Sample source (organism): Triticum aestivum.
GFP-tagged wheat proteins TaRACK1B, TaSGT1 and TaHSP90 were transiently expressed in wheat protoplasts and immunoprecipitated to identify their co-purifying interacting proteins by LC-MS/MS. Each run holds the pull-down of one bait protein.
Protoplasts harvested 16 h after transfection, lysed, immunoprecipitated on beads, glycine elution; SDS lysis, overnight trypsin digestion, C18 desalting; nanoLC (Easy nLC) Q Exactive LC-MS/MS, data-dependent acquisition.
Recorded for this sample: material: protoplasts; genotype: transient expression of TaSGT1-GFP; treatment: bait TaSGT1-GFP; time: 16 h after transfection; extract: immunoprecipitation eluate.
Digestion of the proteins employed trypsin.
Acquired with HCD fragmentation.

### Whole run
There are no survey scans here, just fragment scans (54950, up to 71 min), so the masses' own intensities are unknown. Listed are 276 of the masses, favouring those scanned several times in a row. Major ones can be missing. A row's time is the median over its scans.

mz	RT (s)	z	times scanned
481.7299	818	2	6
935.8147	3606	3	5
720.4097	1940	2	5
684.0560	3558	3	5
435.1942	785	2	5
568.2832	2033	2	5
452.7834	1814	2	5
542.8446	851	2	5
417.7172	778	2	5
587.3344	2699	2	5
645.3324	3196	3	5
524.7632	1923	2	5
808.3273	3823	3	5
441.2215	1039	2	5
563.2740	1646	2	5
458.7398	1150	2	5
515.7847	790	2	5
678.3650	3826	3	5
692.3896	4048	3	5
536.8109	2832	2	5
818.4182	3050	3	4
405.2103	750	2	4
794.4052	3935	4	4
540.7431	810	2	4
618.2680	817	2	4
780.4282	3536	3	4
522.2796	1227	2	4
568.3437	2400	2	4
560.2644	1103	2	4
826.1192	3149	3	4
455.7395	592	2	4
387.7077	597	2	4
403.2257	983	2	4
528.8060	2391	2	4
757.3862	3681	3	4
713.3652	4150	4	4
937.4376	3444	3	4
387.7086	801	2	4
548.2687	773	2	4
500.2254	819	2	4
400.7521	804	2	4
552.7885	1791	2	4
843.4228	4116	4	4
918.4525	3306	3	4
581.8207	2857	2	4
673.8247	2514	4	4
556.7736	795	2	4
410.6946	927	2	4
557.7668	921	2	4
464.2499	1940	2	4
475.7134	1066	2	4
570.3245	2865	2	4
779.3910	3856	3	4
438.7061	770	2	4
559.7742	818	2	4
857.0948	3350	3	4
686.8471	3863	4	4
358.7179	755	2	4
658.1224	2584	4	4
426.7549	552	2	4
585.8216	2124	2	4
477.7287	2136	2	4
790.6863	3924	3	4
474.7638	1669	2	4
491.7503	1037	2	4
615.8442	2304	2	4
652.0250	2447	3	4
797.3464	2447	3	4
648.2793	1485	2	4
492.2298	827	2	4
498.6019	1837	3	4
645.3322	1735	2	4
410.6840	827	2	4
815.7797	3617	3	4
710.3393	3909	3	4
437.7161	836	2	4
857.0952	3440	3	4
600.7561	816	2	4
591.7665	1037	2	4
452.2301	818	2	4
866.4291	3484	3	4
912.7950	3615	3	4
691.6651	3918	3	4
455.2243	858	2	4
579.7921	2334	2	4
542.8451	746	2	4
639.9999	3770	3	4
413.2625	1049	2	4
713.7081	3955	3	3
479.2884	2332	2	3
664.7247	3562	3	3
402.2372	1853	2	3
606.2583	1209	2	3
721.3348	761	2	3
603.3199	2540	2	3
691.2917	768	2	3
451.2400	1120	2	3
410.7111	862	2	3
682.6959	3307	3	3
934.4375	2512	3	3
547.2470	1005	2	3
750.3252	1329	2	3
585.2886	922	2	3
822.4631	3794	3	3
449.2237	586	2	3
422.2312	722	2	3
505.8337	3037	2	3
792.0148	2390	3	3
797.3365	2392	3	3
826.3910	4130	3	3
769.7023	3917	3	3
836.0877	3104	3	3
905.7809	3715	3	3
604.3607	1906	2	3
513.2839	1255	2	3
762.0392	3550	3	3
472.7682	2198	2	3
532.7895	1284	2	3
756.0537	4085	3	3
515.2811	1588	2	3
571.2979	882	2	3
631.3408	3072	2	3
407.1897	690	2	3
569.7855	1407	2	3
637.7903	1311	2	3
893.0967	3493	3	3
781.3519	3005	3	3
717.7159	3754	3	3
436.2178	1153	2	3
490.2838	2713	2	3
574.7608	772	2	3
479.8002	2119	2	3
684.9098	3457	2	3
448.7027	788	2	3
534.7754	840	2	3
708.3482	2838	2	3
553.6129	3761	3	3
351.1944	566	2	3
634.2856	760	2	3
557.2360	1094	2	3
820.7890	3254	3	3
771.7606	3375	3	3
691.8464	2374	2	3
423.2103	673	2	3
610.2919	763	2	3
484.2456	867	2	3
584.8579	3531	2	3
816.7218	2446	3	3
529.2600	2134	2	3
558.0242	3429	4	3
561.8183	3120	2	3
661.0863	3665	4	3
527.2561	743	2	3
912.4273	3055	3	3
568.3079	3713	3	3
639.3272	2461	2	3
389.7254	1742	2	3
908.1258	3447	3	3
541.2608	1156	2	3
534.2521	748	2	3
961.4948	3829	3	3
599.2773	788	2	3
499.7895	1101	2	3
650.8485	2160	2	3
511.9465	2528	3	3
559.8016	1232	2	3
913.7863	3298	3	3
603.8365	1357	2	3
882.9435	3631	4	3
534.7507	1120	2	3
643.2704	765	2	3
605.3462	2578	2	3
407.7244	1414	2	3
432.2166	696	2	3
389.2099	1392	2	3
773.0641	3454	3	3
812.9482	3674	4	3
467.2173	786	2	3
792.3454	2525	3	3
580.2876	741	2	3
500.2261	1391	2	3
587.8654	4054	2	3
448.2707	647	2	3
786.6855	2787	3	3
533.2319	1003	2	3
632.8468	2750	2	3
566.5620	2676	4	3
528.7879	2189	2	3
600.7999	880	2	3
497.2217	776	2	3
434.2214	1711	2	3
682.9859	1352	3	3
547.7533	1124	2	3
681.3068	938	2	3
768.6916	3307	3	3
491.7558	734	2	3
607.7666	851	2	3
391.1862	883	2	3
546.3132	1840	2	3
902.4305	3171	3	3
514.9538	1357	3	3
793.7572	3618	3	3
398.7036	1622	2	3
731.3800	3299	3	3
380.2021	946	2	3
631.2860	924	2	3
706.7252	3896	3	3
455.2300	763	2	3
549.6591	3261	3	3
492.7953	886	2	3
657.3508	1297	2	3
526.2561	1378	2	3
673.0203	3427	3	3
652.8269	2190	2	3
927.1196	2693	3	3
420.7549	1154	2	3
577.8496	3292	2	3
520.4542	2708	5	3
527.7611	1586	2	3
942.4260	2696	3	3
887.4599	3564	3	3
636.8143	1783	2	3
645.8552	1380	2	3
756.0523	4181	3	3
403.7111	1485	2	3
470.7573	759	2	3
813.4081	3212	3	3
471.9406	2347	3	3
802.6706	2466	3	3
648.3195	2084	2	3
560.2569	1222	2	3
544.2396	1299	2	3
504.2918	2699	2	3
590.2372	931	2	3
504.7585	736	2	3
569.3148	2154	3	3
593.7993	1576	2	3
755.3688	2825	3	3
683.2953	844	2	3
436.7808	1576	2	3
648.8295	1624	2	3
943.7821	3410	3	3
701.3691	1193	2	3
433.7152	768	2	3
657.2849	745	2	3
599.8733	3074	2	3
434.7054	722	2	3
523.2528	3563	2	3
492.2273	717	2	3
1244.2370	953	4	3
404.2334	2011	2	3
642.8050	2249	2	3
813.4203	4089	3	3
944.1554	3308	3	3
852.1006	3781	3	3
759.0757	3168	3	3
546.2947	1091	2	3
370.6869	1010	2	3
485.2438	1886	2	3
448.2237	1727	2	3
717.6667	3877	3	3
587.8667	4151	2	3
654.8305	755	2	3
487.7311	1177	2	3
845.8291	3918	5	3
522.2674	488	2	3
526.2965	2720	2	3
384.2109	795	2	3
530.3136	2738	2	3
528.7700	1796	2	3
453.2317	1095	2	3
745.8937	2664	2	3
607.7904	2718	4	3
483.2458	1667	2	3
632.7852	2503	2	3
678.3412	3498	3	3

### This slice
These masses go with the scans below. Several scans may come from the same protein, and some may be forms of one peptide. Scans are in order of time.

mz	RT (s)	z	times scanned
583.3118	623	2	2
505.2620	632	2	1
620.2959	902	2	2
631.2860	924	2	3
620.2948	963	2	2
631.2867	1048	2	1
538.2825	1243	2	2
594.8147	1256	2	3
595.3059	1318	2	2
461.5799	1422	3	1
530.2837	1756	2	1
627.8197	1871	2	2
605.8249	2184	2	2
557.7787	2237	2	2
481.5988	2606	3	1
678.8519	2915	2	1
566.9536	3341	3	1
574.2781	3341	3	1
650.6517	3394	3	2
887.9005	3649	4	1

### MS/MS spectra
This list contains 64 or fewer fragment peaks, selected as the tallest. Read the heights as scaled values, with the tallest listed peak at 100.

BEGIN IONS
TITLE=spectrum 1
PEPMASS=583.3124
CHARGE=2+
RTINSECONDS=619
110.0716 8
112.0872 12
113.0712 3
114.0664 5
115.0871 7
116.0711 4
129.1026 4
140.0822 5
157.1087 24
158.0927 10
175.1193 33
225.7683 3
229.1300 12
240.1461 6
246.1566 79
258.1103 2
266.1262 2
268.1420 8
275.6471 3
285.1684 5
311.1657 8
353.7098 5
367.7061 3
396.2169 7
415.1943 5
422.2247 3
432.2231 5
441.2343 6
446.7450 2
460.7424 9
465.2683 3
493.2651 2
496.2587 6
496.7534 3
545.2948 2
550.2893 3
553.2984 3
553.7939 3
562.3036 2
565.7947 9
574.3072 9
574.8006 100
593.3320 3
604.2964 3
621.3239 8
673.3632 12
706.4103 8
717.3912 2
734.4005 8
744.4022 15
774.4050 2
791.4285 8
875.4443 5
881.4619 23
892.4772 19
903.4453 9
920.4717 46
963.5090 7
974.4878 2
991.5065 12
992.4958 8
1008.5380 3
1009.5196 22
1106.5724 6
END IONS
Assigned peaks:
- 574.80: precursor-NH3 2+
- 246.16: y2
- 920.47: b9
- 175.12: y1
- 157.11: y1-H2O
- 881.46: y9
- 1009.52: y10
- 892.48: a9
- 744.40: y8
- 991.51: b10
- 112.09: immonium R-NH3
- 673.36: y7
- 229.13: y2-NH3
- 158.09: y1-NH3
- 460.74: b9 2+
- 903.45: b9-NH3
- 574.31: precursor-H2O 2+
- 268.14: b2-NH3
- 734.40: b7
- 311.17: b6 2+
- 621.32: b6
- 992.50: y10-NH3
- 706.41: a7
- 110.07: immonium H
- 791.43: b8
- 396.22: b8 2+
- 963.51: a10
- 441.23: y9 2+
- 496.26: b10 2+
- 432.22: y4
- 285.17: b2
- 415.19: y4-NH3
- 496.75: y10-NH3 2+
- 275.65: b5 2+
- 367.71: b7 2+
- 604.30: b6-NH3
- 422.22: b3
- 593.33: a6
- 550.29: b5
- 465.27: a4
- 974.49: b10-NH3
- 258.11: int GEA
- 266.13: int QH
- 493.27: b4
- 774.41: b8-NH3
ID: RQHAGAIGEAR
Certainty: confident, 99%
Source protein: VWFA domain-containing protein (CFC21_055729, A0A9R1GFT5)

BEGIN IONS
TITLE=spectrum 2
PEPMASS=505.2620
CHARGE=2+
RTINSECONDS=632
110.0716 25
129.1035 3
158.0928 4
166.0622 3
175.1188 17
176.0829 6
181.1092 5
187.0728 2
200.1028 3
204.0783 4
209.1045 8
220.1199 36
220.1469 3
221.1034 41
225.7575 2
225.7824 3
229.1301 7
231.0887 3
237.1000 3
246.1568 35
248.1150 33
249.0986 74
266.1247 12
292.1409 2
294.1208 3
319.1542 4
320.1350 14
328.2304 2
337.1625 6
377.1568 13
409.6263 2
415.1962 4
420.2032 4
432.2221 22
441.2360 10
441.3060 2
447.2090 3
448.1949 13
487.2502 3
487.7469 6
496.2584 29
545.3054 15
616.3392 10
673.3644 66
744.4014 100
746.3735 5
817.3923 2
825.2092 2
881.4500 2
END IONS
Relative to scan 1, this peptide measures about 156.10 Da lighter. Recurring here: that scan's y1, y2, y4, y7, y8, y9 and y9 2+. Moved by the same mass: that scan's b3 to 266.12 (b2 here), b4 to 337.16 (b3 here).
Assigned peaks:
- 744.40: y8
- 249.10: b2-NH3
- 673.36: y7
- 246.16: y2
- 248.12: b2-H2O
- 496.26: precursor-H2O 2+
- 110.07: immonium H
- 432.22: y4
- 175.12: y1
- 545.31: y5
- 320.14: b3-NH3
- 448.19: b5-NH3
- 377.16: b4-NH3
- 266.12: b2
- 616.34: y6
- 441.24: y9 2+
- 209.10: int HA
- 229.13: y2-NH3
- 337.16: b3
- 181.11: int HA-CO
- 158.09: y1-NH3
- 415.20: y4-NH3
- 319.15: b3-H2O
- 447.21: b5-H2O
- 200.10: int AGA
- 817.39: b9-H2O
- 187.07: int GE
- 881.45: y9
ID: QHAGAIGEAR
Certainty: confident, 99%
Source protein: VWFA domain-containing protein (CFC21_055729, A0A9R1GFT5)

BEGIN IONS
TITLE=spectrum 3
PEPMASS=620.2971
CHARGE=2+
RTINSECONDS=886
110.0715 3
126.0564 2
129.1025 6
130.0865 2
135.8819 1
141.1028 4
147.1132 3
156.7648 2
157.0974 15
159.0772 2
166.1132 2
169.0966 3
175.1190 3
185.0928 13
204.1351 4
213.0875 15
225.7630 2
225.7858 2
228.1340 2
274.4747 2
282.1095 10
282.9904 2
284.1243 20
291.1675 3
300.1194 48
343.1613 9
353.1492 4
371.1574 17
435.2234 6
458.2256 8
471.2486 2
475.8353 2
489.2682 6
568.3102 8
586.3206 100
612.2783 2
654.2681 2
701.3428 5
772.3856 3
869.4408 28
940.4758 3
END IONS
Assigned peaks:
- 586.32: y6
- 300.12: b3
- 869.44: y9
- 284.12: int PDA
- 371.16: b4
- 157.10: a2
- 213.09: int PD
- 185.09: b2
- 282.11: b3-H2O
- 343.16: a4
- 568.31: y6-H2O
- 129.10: y1-H2O
- 435.22: y9 2+
- 489.27: y5
- 701.34: y7
- 353.15: b4-H2O
- 204.14: y2
- 141.10: int AP-CO
- 940.48: y10
- 291.17: y3
- 169.10: int AP
- 772.39: y8
- 147.11: y1
- 654.27: b7
- 130.09: y1-NH3
ID: SPDAPADPPTSGK
Certainty: confident, 99%
Source protein: VWFA domain-containing protein (CFC21_055729, A0A9R1GFT5)

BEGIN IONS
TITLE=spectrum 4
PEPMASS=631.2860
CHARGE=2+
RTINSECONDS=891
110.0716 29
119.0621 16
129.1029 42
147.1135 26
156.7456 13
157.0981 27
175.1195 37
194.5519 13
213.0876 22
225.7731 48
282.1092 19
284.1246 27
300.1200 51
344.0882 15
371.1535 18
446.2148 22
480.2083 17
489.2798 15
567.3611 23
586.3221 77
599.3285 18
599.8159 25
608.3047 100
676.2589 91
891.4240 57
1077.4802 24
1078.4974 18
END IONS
Assigned peaks:
- 676.26: b7
- 586.32: y6
- 891.42: y9
- 300.12: b3
- 129.10: y1-H2O
- 157.10: a2
- 284.12: int PDA
- 147.11: y1
- 1077.48: y11
- 213.09: int PD
- 446.21: y9 2+
- 282.11: b3-H2O
- 371.15: b4
ID: SPDAPADPPTSGK, carrying a sodium ion in place of a proton (+21.982 Da) at an undetermined site
Certainty: possible, 40%
Source protein: VWFA domain-containing protein (CFC21_055729, A0A9R1GFT5), if the peptide is right

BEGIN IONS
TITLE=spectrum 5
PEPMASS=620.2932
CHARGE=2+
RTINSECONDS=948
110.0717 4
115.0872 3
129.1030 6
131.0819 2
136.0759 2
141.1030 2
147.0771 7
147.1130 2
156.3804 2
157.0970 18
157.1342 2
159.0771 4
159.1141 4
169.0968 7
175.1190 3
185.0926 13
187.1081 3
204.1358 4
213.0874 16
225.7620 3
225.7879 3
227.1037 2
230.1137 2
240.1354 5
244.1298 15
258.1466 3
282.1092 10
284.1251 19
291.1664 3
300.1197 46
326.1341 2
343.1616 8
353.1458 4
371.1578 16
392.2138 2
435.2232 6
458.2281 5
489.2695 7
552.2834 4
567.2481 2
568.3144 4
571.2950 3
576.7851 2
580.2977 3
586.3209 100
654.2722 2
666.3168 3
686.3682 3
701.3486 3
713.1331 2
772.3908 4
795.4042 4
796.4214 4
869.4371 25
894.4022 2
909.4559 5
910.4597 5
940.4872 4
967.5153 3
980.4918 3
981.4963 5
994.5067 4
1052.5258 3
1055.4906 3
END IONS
Same precursor as scan 3. Shared peaks include that scan's y3, y5, y6, y7, y8, y9, y9 2+ and y10.
Assigned peaks:
- 586.32: y6
- 300.12: b3
- 869.44: y9
- 284.13: int PDA
- 157.10: a2
- 213.09: int PD
- 371.16: b4
- 185.09: b2
- 282.11: b3-H2O
- 343.16: a4
- 489.27: y5
- 169.10: int AP
- 129.10: y1-H2O
- 435.22: y9 2+
- 240.14: int APA
- 772.39: y8
- 353.15: b4-H2O
- 940.49: y10
- 204.14: y2
- 568.31: y6-H2O
- 187.11: y2-NH3
- 1055.49: y11
- 701.35: y7
- 291.17: y3
- 392.21: y4
- 141.10: int AP-CO
- 147.11: y1
- 654.27: b7
- 576.79: y12 2+
ID: SPDAPADPPTSGK
Certainty: confident, 99%
Source protein: VWFA domain-containing protein (CFC21_055729, A0A9R1GFT5)

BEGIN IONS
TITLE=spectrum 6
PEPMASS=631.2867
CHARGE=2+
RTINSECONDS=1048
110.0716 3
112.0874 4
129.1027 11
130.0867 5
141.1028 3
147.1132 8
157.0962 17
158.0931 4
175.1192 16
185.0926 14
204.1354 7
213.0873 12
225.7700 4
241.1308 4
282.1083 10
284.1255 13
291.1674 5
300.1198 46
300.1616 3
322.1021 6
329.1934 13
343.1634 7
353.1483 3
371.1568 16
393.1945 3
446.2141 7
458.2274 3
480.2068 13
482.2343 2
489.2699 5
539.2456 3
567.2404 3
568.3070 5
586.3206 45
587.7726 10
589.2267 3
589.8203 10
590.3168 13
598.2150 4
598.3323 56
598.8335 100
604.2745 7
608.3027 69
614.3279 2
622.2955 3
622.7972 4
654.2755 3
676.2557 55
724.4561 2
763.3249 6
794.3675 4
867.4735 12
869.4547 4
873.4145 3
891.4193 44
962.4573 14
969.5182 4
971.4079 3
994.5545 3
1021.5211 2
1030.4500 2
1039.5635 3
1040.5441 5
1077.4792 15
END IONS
Against scan 3, this peptide measures about 21.98 Da heavier. The peaks in common include scan 3's b2, b3, b4, y1, y2, y3, y5 and y6. Shifted by that mass, divided by the ion's charge: scan 3's b7 to 676.26, y8 to 794.37, y9 to 891.42, y9 2+ to 446.21, y10 to 962.46.
Assigned peaks:
- 676.26: b7
- 300.12: b3
- 586.32: y6
- 891.42: y9
- 157.10: a2
- 371.16: b4
- 1077.48: y11
- 185.09: b2
- 962.46: y10
- 284.13: int PDA
- 213.09: int PD
- 129.10: y1-H2O
- 282.11: b3-H2O
- 587.77: y12 2+
- 147.11: y1
- 343.16: a4
- 204.14: y2
- 446.21: y9 2+
- 291.17: y3
- 130.09: y1-NH3
- 489.27: y5
- 568.31: y6-H2O
- 794.37: y8
- 353.15: b4-H2O
- 873.41: y9-H2O
- 589.23: int PDAPAD[+21.9819]
- 539.25: b6
- 971.41: b10
ID: SPDAPADPPTSGK with a sodium ion in place of a proton (+21.982 Da); the site is not settled
Certainty: probable, 90%
Source protein: VWFA domain-containing protein (CFC21_055729, A0A9R1GFT5)

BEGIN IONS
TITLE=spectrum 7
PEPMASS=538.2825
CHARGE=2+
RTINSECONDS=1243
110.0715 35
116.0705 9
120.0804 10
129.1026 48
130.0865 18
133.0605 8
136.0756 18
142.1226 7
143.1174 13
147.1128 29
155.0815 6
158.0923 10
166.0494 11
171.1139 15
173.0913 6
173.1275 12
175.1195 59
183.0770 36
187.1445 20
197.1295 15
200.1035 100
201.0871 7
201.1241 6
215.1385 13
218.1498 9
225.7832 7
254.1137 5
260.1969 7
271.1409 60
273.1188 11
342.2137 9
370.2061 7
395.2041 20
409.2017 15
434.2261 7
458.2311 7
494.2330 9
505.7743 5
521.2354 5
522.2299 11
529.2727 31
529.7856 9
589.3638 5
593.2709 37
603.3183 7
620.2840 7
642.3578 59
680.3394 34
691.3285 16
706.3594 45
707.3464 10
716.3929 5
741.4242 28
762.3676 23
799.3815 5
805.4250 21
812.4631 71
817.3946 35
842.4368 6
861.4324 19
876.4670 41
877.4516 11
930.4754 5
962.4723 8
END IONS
Assigned peaks:
- 200.10: b2
- 812.46: y8-CH4SO
- 271.14: b3
- 642.36: y6-CH4SO
- 175.12: y1
- 706.36: y6
- 876.47: y8
- 593.27: y5
- 183.08: b2-NH3
- 529.27: precursor-H2O 2+
- 741.42: y7-CH4SO
- 805.43: y7
- 522.23: y4
- 158.09: y1-NH3
- 342.21: a4
- 370.21: b4
- 254.11: b3-NH3
ID: AQAVLAEM[+15.9949]AR
Certainty: confident, 99%
Source protein: VWFA domain-containing protein (CFC21_055729, A0A9R1GFT5)

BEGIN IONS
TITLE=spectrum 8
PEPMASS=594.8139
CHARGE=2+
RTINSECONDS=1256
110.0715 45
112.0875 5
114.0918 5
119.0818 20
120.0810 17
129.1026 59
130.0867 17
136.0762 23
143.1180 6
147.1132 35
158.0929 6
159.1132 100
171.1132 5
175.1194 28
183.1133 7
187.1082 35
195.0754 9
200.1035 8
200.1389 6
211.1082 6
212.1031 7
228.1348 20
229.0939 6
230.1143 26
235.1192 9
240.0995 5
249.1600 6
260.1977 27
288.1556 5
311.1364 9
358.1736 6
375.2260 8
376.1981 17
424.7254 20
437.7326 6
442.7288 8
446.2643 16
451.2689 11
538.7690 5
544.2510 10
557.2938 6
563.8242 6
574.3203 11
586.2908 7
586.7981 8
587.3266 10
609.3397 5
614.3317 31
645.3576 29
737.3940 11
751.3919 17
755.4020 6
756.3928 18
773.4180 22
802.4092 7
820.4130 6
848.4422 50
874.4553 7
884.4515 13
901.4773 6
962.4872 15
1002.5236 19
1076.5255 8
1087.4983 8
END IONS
Assigned peaks:
- 159.11: a2
- 129.10: y1-H2O
- 147.11: y1
- 187.11: b2
- 645.36: y6
- 260.20: y2
- 773.42: y7
- 1002.52: y9
- 756.39: y7-NH3
- 130.09: y1-NH3
- 446.26: y4
- 884.45: y8-NH3
- 574.32: y5
- 442.73: y8-NH3 2+
- 375.23: y3
- 755.40: y7-H2O
- 557.29: y5-NH3
- 358.17: int TQQ
- 901.48: y8
- 288.16: b3
ID: SVTQQAQADLK
Certainty: confident, 99%
Source protein: VWFA domain-containing protein (CFC21_055729, A0A9R1GFT5)

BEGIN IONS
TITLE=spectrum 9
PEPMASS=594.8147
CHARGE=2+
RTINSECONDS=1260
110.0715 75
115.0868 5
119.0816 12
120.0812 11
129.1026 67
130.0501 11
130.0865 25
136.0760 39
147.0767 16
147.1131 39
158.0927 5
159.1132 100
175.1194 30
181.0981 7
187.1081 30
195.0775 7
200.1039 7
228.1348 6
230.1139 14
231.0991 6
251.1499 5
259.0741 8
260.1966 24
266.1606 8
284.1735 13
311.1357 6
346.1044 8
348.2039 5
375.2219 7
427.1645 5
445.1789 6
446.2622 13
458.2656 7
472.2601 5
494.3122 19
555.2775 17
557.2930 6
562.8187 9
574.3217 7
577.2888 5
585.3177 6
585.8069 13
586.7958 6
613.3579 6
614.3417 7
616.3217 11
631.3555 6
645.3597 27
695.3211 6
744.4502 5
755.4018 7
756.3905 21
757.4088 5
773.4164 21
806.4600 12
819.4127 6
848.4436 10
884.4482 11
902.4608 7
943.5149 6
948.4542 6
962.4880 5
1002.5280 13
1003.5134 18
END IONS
The same precursor as scan 8 and at about the same time. Shared peaks include scan 8's y1, y2, y3, y4, y5, y6, y7 and y9.
Assigned peaks:
- 159.11: a2
- 129.10: y1-H2O
- 147.11: y1
- 187.11: b2
- 645.36: y6
- 130.09: y1-NH3
- 260.20: y2
- 756.39: y7-NH3
- 773.42: y7
- 1002.53: y9
- 585.81: precursor-H2O 2+
- 446.26: y4
- 884.45: y8-NH3
- 375.22: y3
- 574.32: y5
- 755.40: y7-H2O
- 557.29: y5-NH3
ID: SVTQQAQADLK
Certainty: confident, 99%
Source protein: VWFA domain-containing protein (CFC21_055729, A0A9R1GFT5)

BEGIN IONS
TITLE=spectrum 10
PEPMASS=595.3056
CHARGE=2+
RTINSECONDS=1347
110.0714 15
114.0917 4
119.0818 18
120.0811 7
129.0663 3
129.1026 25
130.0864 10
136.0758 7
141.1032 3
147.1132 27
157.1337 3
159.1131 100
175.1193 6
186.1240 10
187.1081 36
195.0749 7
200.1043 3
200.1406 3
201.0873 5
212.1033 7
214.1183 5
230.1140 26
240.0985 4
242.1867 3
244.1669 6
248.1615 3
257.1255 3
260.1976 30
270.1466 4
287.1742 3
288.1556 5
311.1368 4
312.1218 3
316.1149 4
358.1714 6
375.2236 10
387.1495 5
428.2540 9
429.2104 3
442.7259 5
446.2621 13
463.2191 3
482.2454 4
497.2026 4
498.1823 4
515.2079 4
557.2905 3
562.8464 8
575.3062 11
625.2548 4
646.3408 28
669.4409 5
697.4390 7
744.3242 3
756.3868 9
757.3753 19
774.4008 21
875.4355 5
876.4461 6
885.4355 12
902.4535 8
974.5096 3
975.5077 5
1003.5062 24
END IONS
Against scan 9, the neutral mass is about 0.98 Da heavier. The peaks in common include that scan's b2, y1, y2, y3 and y4. Shifted by that mass: that scan's y5 to 575.31, y6 to 646.34, y7 to 774.40, y9 to 1003.51.
Assigned peaks:
- 159.11: a2
- 187.11: b2
- 260.20: y2
- 646.34: y6
- 147.11: y1
- 230.11: int TQ
- 129.10: y1-H2O
- 1003.51: y9
- 774.40: y7
- 757.38: y7-NH3
- 446.26: y4
- 885.44: y8-NH3
- 575.31: y5
- 375.22: y3
- 130.09: y1-NH3
- 756.39: y7-H2O
- 428.25: y4-H2O
- 902.45: y8
- 212.10: int TQ-H2O
- 358.17: int TQQ
- 442.73: y8-H2O 2+
- 201.09: int AQ[+0.9840]
- 387.15: int AQ[+0.9840]AD
- 288.16: b3
- 270.15: b3-H2O
- 316.11: int Q[+0.9840]AD
- 200.10: int QA
- 429.21: int TQQA
- 257.13: int QQ
- 557.29: y5-H2O
- 242.19: y2-H2O
ID: SVTQQAQ[+0.9840]ADLK
Certainty: confident, 99%
Source protein: VWFA domain-containing protein (CFC21_055729, A0A9R1GFT5)

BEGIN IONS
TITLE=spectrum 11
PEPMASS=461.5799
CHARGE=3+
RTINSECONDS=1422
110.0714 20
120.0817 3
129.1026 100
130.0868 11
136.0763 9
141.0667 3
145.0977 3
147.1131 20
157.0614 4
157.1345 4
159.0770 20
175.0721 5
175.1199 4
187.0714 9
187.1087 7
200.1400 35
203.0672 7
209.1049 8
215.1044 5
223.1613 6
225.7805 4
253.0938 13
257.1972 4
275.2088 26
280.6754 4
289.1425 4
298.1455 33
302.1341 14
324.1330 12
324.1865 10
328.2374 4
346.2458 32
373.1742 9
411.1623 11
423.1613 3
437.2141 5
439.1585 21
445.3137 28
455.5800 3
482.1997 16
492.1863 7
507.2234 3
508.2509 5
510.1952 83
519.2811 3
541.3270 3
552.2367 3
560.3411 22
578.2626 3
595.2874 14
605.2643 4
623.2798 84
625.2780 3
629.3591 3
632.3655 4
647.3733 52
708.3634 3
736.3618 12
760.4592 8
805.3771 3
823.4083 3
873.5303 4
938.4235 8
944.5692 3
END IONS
Assigned peaks:
- 129.10: y1-H2O
- 623.28: b6
- 510.20: b5
- 647.37: y6
- 200.14: int AK
- 346.25: y3
- 445.31: y4
- 275.21: y2
- 560.34: y5
- 439.16: b4
- 159.08: a2
- 110.07: immonium H
- 147.11: y1
- 482.20: a5
- 595.29: a6
- 302.13: int SDV
- 253.09: int DH
- 736.36: b7
- 324.13: int ADH
- 130.09: y1-NH3
- 411.16: a4
- 324.19: y6 2+
- 373.17: int SDVA
- 187.07: b2
- 760.46: y7
- 209.10: int HA
- 938.42: b9
- 203.07: int SD
- 187.11: int DV-CO
- 492.19: b5-H2O
- 223.16: y4 2+
- 437.21: int DHAL
- 175.07: int SD-CO
- 215.10: int DV
- 257.20: y2-H2O
- 605.26: b6-H2O
- 280.68: y5 2+
- 328.24: y3-H2O
- 805.38: b8-H2O
- 541.33: y10 2+
- 944.57: y9
- 455.58: precursor-H2O 3+
- 629.36: y6-H2O
ID: DADHALLSDVAKK
Certainty: confident, 99%
Source protein: VWFA domain-containing protein (CFC21_055729, A0A9R1GFT5)

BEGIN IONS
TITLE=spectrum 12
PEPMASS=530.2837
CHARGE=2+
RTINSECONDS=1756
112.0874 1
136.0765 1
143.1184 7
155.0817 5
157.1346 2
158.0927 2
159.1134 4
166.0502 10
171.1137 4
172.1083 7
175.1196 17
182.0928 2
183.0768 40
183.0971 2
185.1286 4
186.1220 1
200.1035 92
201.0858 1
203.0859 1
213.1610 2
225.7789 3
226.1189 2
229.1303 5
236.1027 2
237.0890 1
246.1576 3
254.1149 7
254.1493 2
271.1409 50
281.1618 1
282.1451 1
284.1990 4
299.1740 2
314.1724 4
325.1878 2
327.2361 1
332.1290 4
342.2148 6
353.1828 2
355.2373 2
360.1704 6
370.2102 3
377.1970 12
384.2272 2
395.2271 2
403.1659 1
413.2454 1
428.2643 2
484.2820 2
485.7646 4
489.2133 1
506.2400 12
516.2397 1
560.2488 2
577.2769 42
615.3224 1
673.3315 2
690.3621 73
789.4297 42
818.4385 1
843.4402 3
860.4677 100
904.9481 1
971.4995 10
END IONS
Relative to scan 7, the neutral mass is about 16.00 Da lighter. Shared peaks include scan 7's b2, b3, b4 and y1. Moved by the same mass: that scan's y4 to 506.24, y5 to 577.28, y6 to 690.36, y7 to 789.43, y8 to 860.47.
Assigned peaks:
- 860.47: y8
- 200.10: b2
- 690.36: y6
- 271.14: b3
- 789.43: y7
- 577.28: y5
- 183.08: b2-NH3
- 175.12: y1
- 377.20: y3
- 506.24: y4
- 971.50: y9-NH3
- 254.11: b3-NH3
- 143.12: int AV-CO
- 172.11: a2
- 342.21: a4
- 360.17: y3-NH3
- 229.13: y2-NH3
- 485.76: y9-H2O 2+
- 284.20: int AVL
- 314.17: int LAE
- 171.11: int AV
- 185.13: int LA
- 332.13: int AEM
- 246.16: y2
- 370.21: b4
- 843.44: y8-NH3
- 299.17: int QAV
- 353.18: b4-NH3
- 182.09: b2-H2O
- 213.16: int VL
- 158.09: y1-NH3
- 355.24: int AVLA
- 560.25: y5-NH3
- 673.33: y6-NH3
- 157.13: int LA-CO
- 112.09: immonium R-NH3
- 403.17: int AEMA
- 201.09: int AE
- 489.21: y4-NH3
- 203.09: int MA
ID: AQAVLAEMAR
Certainty: confident, 99%
Source protein: VWFA domain-containing protein (CFC21_055729, A0A9R1GFT5)

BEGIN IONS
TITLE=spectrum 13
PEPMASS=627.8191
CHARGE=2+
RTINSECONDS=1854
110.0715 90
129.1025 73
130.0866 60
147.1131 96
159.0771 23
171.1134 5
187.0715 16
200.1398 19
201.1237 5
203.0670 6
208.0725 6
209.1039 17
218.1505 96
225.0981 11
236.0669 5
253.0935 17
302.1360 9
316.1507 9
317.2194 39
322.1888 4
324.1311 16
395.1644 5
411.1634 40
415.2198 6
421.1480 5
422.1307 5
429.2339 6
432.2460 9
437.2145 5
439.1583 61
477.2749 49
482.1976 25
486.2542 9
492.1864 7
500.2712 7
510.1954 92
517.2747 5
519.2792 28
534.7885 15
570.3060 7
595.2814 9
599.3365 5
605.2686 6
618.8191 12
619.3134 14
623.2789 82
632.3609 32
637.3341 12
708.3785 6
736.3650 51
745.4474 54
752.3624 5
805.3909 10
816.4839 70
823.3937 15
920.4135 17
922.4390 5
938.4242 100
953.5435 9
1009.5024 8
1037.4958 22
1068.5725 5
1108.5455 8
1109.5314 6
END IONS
Compared with scan 11, this peptide measures about 128.09 Da lighter. Shared peaks include that scan's b2, b4, b5, b6, b7, b9 and y1. Shifted by that mass: scan 11's y3 to 218.15 (y2 here), y4 to 317.22 (y3 here), y5 to 432.25 (y4 here), y6 to 519.28 (y5 here), y7 to 632.36 (y6 here).
Assigned peaks:
- 938.42: b9
- 147.11: y1
- 218.15: y2
- 510.20: b5
- 110.07: immonium H
- 623.28: b6
- 129.10: y1-H2O
- 816.48: y8
- 439.16: b4
- 130.09: y1-NH3
- 745.45: y7
- 736.37: b7
- 477.27: y9 2+
- 411.16: a4
- 317.22: y3
- 632.36: y6
- 519.28: y5
- 482.20: a5
- 159.08: a2
- 1037.50: b10
- 200.14: y2-H2O
- 209.10: int HA
- 920.41: b9-H2O
- 253.09: int DH
- 187.07: b2
- 324.13: int ADH
- 534.79: y10 2+
- 823.39: b8
- 619.31: precursor-NH3 2+
- 618.82: precursor-H2O 2+
- 225.10: int DH-CO
- 805.39: b8-H2O
- 316.15: int LSD
- 432.25: y4
- 595.28: a6
- 302.14: int SDV
- 953.54: y9
- 1009.50: a10
- 492.19: b5-H2O
- 570.31: y11 2+
- 429.23: int LLSD
- 605.27: b6-H2O
- 415.22: y4-NH3
- 203.07: int SD
- 421.15: b4-H2O
- 1068.57: y10
- 437.21: int DHAL
- 201.12: y2-NH3
- 171.11: int VA
- 322.19: int HAL
ID: DADHALLSDVAK
Certainty: confident, 99%
Source protein: VWFA domain-containing protein (CFC21_055729, A0A9R1GFT5)

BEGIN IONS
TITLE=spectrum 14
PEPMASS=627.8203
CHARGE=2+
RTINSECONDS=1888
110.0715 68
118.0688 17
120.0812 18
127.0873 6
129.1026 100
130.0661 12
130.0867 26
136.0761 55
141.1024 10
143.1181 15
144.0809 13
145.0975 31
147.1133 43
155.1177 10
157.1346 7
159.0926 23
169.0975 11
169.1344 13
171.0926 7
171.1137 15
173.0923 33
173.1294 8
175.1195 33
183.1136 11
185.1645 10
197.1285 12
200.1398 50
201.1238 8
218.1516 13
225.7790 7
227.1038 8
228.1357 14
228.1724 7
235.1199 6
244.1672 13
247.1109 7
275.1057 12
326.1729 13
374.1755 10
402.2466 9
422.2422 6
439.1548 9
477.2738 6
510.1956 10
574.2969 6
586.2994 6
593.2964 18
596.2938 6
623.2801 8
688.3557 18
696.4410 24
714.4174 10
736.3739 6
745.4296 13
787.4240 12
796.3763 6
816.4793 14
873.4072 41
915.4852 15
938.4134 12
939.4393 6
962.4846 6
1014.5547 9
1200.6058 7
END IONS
Same precursor as scan 13. The peaks in common include scan 13's b5, b6, b7, b9, y1, y2, y8 and y9 2+.
Assigned peaks:
- 129.10: y1-H2O
- 110.07: immonium H
- 200.14: y2-H2O
- 147.11: y1
- 130.09: y1-NH3
- 816.48: y8
- 218.15: y2
- 938.41: b9
- 510.20: b5
- 439.15: b4
- 201.12: y2-NH3
- 623.28: b6
- 736.37: b7
- 477.27: y9 2+
ID: DADHALLSDVAK
Certainty: confident, 99%
Source protein: VWFA domain-containing protein (CFC21_055729, A0A9R1GFT5)
Probable second peptide in the scan: TAATDGYDAVQVGYHGVR/3 at m/z 627.30, with b2 173.09, y1 175.12, y6 688.36, y7 787.42, y8 915.49, y9 1014.55

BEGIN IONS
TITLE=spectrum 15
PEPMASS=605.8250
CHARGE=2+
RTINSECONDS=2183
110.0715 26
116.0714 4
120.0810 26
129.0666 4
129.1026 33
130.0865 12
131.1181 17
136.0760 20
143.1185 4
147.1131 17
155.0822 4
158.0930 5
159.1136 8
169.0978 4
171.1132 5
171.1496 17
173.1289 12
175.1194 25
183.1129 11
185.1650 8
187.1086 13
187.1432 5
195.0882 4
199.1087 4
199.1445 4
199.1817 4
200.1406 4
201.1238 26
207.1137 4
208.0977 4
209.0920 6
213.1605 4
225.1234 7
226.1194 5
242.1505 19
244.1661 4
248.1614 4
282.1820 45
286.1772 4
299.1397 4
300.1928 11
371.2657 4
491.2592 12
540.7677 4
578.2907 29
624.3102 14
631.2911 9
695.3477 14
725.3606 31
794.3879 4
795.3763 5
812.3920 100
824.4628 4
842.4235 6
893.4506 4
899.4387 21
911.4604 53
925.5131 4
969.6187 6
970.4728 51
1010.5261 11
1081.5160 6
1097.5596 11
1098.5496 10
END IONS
Assigned peaks:
- 812.39: y8
- 911.46: y9
- 282.18: b3-H2O
- 725.36: y7
- 578.29: y6
- 201.12: b2
- 120.08: immonium F
- 175.12: y1
- 171.15: int VV-CO
- 187.11: int SV
- 173.13: a2
- 491.26: y5
- 183.11: b2-H2O
- 1010.53: y10
- 300.19: b3
- 1097.56: y11
- 159.11: int SV-CO
- 158.09: y1-NH3
- 199.14: int VV
- 794.39: y8-H2O
- 286.18: int SVV
- 893.45: y9-H2O
- 540.77: y11-NH3 2+
- 169.10: int SV-H2O
ID: LSVVSFSGSATR
Certainty: confident, 99%
Source protein: VWFA domain-containing protein (CFC21_055729, A0A9R1GFT5)

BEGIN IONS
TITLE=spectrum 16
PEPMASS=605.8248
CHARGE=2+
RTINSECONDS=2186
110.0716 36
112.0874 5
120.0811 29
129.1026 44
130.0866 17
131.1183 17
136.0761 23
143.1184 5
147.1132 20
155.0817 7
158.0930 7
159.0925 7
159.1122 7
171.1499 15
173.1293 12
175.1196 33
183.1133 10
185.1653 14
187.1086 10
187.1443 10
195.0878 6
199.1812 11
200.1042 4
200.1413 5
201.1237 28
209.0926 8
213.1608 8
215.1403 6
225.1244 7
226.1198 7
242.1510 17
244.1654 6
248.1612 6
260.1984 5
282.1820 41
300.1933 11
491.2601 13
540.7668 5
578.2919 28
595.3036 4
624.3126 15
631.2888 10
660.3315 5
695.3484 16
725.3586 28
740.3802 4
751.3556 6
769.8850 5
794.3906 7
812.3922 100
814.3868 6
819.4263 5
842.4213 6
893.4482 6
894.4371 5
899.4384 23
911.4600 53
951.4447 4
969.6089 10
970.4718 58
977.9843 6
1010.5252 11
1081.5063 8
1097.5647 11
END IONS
The same precursor as scan 15 and at about the same time. Shared peaks include that scan's y1, y5, y6, y7, y8, y9, y10 and y11.
Assigned peaks:
- 812.39: y8
- 911.46: y9
- 282.18: b3-H2O
- 175.12: y1
- 120.08: immonium F
- 201.12: b2
- 578.29: y6
- 725.36: y7
- 491.26: y5
- 173.13: a2
- 1010.53: y10
- 300.19: b3
- 1097.56: y11
- 183.11: b2-H2O
- 187.11: int SV
- 794.39: y8-H2O
- 158.09: y1-NH3
- 159.11: int SV-CO
- 893.45: y9-H2O
- 894.44: y9-NH3
- 540.77: y11-NH3 2+
- 112.09: immonium R-NH3
ID: LSVVSFSGSATR
Certainty: confident, 99%
Source protein: VWFA domain-containing protein (CFC21_055729, A0A9R1GFT5)

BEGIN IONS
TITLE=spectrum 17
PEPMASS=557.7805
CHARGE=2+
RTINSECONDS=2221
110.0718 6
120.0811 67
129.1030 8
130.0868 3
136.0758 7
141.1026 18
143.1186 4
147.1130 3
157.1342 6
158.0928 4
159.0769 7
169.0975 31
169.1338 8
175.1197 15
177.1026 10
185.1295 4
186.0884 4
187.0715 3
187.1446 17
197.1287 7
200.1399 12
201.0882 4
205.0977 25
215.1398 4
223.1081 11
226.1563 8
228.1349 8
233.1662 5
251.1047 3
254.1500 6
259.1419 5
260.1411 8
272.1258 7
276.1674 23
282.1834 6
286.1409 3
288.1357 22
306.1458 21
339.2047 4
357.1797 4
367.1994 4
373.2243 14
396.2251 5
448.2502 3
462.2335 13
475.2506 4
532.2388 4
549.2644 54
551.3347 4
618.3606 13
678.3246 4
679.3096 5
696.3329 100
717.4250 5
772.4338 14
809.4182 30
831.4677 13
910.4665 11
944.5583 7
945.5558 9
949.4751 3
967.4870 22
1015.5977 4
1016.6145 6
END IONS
Assigned peaks:
- 696.33: y6
- 120.08: immonium F
- 549.26: y5
- 809.42: y7
- 205.10: b2
- 276.17: y2
- 288.14: b3-H2O
- 967.49: y9
- 306.15: b3
- 187.14: int TL-CO
- 175.12: y1
- 462.23: y4
- 910.47: y8
- 177.10: a2
- 159.08: int GT
- 197.13: int TL-H2O
- 259.14: y2-NH3
- 679.31: y6-NH3
- 215.14: int TL
- 158.09: y1-NH3
- 532.24: y5-NH3
- 678.32: y6-H2O
- 949.48: y9-H2O
- 187.07: int GE
ID: FGTLFSGETR
Certainty: confident, 99%
Source protein: VWFA domain-containing protein (CFC21_055729, A0A9R1GFT5)

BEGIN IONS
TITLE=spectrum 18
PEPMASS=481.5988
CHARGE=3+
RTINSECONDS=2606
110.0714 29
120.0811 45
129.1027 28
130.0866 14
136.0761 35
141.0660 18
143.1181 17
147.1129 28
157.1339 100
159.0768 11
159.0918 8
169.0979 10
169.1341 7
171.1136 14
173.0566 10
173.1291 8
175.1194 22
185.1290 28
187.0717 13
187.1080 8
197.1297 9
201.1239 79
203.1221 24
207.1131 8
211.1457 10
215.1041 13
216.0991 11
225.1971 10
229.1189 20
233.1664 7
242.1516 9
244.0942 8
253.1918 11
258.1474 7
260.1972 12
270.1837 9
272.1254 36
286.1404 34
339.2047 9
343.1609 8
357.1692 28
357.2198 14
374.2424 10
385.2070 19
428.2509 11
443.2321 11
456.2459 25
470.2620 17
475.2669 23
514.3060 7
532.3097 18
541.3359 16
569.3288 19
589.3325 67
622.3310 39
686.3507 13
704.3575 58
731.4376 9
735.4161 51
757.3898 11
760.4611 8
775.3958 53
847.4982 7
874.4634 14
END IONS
Assigned peaks:
- 157.13: a2
- 589.33: y6
- 704.36: y7
- 775.40: y8
- 272.13: int VDG
- 286.14: int DGL
- 147.11: y1
- 185.13: b2
- 129.10: y1-H2O
- 456.25: b5
- 569.33: b6
- 385.21: int IVDG
- 532.31: y5
- 541.34: a6
- 874.46: y9
- 130.09: y1-NH3
- 686.35: y7-H2O
- 260.20: y2
- 757.39: y8-H2O
- 216.10: int GGT
- 428.25: a5
- 374.24: y3
- 270.18: int GLV
- 244.09: int AN[+0.9840]G
- 343.16: int VAN[+0.9840]G
- 258.15: y5-NH3 2+
ID: AIVDGLVAN[+0.9840]GGTNIK
Certainty: confident, 99%
Source protein: VWFA domain-containing protein (CFC21_055729, A0A9R1GFT5)

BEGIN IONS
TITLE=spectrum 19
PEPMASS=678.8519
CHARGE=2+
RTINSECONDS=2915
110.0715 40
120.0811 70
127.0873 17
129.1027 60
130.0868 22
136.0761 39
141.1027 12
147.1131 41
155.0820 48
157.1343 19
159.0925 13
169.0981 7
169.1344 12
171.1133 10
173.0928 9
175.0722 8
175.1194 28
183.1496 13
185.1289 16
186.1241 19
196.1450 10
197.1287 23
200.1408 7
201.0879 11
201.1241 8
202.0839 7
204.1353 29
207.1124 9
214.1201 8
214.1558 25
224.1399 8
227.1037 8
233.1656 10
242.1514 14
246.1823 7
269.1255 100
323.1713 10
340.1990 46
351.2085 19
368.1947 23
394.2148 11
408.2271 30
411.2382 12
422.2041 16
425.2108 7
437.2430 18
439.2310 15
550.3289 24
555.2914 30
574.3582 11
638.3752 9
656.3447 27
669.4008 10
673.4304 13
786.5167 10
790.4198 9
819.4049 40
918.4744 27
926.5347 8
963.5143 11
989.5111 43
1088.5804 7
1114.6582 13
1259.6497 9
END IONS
Assigned peaks:
- 269.13: b3
- 120.08: immonium F
- 129.10: y1-H2O
- 155.08: b2
- 340.20: a4
- 989.51: y9
- 147.11: y1
- 819.40: y7
- 136.08: immonium Y
- 408.23: y4
- 555.29: y5
- 204.14: y2
- 656.34: y6
- 918.47: y8
- 368.19: b4
- 130.09: y1-NH3
- 186.12: y2-H2O
- 127.09: a2
- 422.20: b5-NH3
- 439.23: b5
- 411.24: a5
- 171.11: int VA
- 1259.65: y12
- 214.12: int NV
- 1088.58: y10
ID: PGNVAVYTFGFGK
Certainty: confident, 99%
Source protein: VWFA domain-containing protein (CFC21_055729, A0A9R1GFT5)

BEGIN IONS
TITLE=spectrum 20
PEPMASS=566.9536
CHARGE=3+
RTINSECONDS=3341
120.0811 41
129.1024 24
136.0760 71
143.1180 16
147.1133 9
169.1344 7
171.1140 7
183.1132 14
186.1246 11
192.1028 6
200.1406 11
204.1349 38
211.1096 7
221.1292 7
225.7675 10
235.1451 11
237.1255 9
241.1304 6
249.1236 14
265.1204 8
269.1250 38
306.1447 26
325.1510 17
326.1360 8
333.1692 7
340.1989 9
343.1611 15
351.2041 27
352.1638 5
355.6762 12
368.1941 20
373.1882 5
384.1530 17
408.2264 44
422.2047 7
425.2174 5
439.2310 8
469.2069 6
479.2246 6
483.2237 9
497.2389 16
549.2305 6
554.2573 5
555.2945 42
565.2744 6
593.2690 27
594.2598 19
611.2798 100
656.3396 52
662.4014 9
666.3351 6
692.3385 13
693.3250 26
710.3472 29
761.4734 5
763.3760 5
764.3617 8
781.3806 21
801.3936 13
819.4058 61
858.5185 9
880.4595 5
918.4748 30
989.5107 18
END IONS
Relative to scan 19, this peptide measures about 342.15 Da heavier. Shared peaks include scan 19's y1, y2, y4, y5, y6, y7, y8 and y9. Shifted by that mass: that scan's b2 to 497.24 (b5 here), b3 to 611.28 (b6 here), b4 to 710.35 (b7 here), b5 to 781.38 (b8 here).
Assigned peaks:
- 611.28: b6
- 136.08: immonium Y
- 819.41: y7
- 656.34: y6
- 408.23: y4
- 555.29: y5
- 120.08: immonium F
- 269.13: int PGN
- 204.13: y2
- 918.47: y8
- 710.35: b7
- 593.27: b6-H2O
- 351.20: y3
- 693.33: b7-NH3
- 306.14: int TFG
- 129.10: y1-H2O
- 781.38: b8
- 368.19: int PGNV
- 594.26: b6-NH3
- 989.51: y9
- 384.15: int DPGN
- 325.15: b3-H2O
- 143.12: int VA-CO
- 497.24: b5
- 343.16: b3
- 249.12: int TF
- 692.34: b7-H2O
- 801.39: y7-H2O
- 200.14: a2
- 186.12: y2-H2O
- 147.11: y1
- 237.13: int YT-CO
- 326.14: b3-NH3
- 764.36: b8-NH3
- 265.12: int YT
- 439.23: int PGNVA
- 422.20: b4-H2O
- 211.11: b2-NH3
- 171.11: int VA
- 221.13: int TF-CO
- 469.21: int YTFG
- 479.22: b5-H2O
- 352.16: int FGF
- 880.46: b9
- 763.38: b8-H2O
ID: QVDPGNVAVYTFGFGK
Certainty: confident, 99%
Source protein: VWFA domain-containing protein (CFC21_055729, A0A9R1GFT5)

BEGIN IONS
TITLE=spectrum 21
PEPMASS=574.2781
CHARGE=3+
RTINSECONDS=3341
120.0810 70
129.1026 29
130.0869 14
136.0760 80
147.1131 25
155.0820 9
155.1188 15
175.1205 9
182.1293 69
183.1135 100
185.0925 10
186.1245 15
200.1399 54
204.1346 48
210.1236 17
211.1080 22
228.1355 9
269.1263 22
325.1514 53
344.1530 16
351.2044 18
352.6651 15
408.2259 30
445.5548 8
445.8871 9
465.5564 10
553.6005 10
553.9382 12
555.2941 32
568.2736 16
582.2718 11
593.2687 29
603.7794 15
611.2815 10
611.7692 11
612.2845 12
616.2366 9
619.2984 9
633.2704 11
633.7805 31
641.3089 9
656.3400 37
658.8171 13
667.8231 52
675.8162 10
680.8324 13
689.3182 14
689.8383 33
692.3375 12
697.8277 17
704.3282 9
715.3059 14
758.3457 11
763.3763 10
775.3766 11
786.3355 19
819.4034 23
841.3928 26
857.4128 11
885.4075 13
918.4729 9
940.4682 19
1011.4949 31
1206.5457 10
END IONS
Assigned peaks: -
ID: unidentified

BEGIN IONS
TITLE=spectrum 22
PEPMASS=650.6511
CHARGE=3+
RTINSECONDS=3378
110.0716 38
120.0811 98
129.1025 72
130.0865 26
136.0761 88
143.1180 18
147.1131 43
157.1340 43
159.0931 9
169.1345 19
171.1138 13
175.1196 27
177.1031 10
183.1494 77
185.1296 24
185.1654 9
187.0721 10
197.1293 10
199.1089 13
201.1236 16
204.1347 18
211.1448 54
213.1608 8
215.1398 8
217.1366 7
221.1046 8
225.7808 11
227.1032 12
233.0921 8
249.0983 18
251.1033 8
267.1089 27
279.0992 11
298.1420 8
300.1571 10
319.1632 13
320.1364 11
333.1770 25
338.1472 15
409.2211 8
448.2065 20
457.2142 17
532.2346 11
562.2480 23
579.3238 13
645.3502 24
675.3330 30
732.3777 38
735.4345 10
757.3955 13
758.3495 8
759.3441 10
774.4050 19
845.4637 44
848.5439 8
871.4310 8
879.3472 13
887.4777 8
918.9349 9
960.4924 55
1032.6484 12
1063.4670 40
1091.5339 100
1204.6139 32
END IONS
Assigned peaks:
- 129.10: y1-H2O
- 157.13: a2
- 147.11: y1
- 1063.47: b10
- 675.33: y6
- 130.09: y1-NH3
- 333.18: y3
- 185.13: b2
- 562.25: y5
- 448.21: y4
- 774.41: y7
- 300.16: b3
- 918.93: y17 2+
- 887.48: y8
ID: LADAQNALEDIVLNDGEK and a sodium ion in place of a proton (+21.982 Da), position not fixed by the fragments
Certainty: probable, 90%
Source protein: VWFA domain-containing protein (CFC21_055729, A0A9R1GFT5)

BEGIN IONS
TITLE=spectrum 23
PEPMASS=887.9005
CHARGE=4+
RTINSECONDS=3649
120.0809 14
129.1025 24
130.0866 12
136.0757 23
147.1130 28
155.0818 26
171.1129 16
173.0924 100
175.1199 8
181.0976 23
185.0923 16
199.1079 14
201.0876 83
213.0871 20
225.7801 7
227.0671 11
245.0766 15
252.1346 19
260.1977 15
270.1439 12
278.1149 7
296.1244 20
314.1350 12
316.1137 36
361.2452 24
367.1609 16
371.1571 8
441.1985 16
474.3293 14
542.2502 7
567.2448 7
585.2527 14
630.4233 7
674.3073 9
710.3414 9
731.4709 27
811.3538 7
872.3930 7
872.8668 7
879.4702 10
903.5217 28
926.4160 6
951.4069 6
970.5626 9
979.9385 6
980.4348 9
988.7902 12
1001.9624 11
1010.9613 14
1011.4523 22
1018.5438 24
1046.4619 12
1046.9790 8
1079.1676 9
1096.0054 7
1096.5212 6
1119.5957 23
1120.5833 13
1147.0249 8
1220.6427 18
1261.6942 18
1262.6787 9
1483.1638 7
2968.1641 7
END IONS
Assigned peaks:
- 173.09: a2
- 201.09: b2
- 316.11: b3
- 147.11: y1
- 903.52: y9
- 731.47: y7
- 155.08: int PG
- 361.25: y3
- 1018.54: y10
- 129.10: y1-H2O
- 181.10: int PT-H2O
- 1119.60: y11
- 136.08: immonium Y
- 296.12: int DPT-H2O
- 213.09: int DP
- 252.13: int PTA-H2O
- 1220.64: y12
- 171.11: int VA
- 441.20: int PDLD
- 185.09: int DP-CO
- 260.20: y2
- 245.08: int ED
- 1010.96: y19 2+
- 585.25: b6
- 199.11: int PT
- 474.33: y4
- 314.14: int DPT
- 270.14: int PTA
- 130.09: y1-NH3
- 1001.96: y19-H2O 2+
- 227.07: int ED-H2O
- 567.24: b6-H2O
- 630.42: y6
- 542.25: int PDLDT
- 1096.01: y21 2+
ID: AEDPTAPDLDTMTVAPGTDYTQTTDGDTGVITIK with a potassium ion in place of a proton (+37.956 Da) (unlocalised)
Certainty: possible, 40%
Source protein: VWFA domain-containing protein (CFC21_055729, A0A9R1GFT5), if the peptide is right

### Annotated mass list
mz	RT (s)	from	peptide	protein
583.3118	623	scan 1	RQHAGAIGEAR	VWFA domain-containing protein (A0A9R1GFT5)
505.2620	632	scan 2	QHAGAIGEAR	VWFA domain-containing protein (A0A9R1GFT5)
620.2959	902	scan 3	SPDAPADPPTSGK	VWFA domain-containing protein (A0A9R1GFT5)
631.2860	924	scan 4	SPDAPADPPTSGK, carrying a sodium ion in place of a proton (+21.982 Da) at an undetermined site (only a guess)	VWFA domain-containing protein (A0A9R1GFT5), if the peptide is right
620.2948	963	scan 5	SPDAPADPPTSGK	VWFA domain-containing protein (A0A9R1GFT5)
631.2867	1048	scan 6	SPDAPADPPTSGK and a sodium ion in place of a proton (+21.982 Da), position not fixed by the fragments	VWFA domain-containing protein (A0A9R1GFT5)
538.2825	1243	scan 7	AQAVLAEM[+15.9949]AR	VWFA domain-containing protein (A0A9R1GFT5)
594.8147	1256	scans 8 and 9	SVTQQAQADLK	VWFA domain-containing protein (A0A9R1GFT5)
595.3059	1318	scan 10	SVTQQAQ[+0.9840]ADLK	VWFA domain-containing protein (A0A9R1GFT5)
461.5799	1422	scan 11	DADHALLSDVAKK	VWFA domain-containing protein (A0A9R1GFT5)
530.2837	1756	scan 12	AQAVLAEMAR	VWFA domain-containing protein (A0A9R1GFT5)
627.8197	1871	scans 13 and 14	DADHALLSDVAK	VWFA domain-containing protein (A0A9R1GFT5)
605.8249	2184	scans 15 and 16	LSVVSFSGSATR	VWFA domain-containing protein (A0A9R1GFT5)
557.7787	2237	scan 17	FGTLFSGETR	VWFA domain-containing protein (A0A9R1GFT5)
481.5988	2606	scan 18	AIVDGLVAN[+0.9840]GGTNIK	VWFA domain-containing protein (A0A9R1GFT5)
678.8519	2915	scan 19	PGNVAVYTFGFGK	VWFA domain-containing protein (A0A9R1GFT5)
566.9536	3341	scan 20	QVDPGNVAVYTFGFGK	VWFA domain-containing protein (A0A9R1GFT5)
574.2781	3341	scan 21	unassigned	-
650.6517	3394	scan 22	LADAQNALEDIVLNDGEK and a sodium ion in place of a proton (+21.982 Da), position not fixed by the fragments	VWFA domain-containing protein (A0A9R1GFT5)
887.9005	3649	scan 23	AEDPTAPDLDTMTVAPGTDYTQTTDGDTGVITIK with a potassium ion in place of a proton (+37.956 Da); the site is not settled (only a guess)	VWFA domain-containing protein (A0A9R1GFT5), if the peptide is right

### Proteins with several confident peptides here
- Scans 1, 2, 3, 5, 6, 7, 8, 9, 10, 11, 12, 13, 14, 15, 16, 17, 18, 19, 20 and 22: 13 peptides of VWFA domain-containing protein (CFC21_055729, A0A9R1GFT5). These scans cover residues 95-106, 112-137, 175-203, 279-288, 335-368 and 383-400 of its 524 residues. Scans 4 and 23 may belong here too.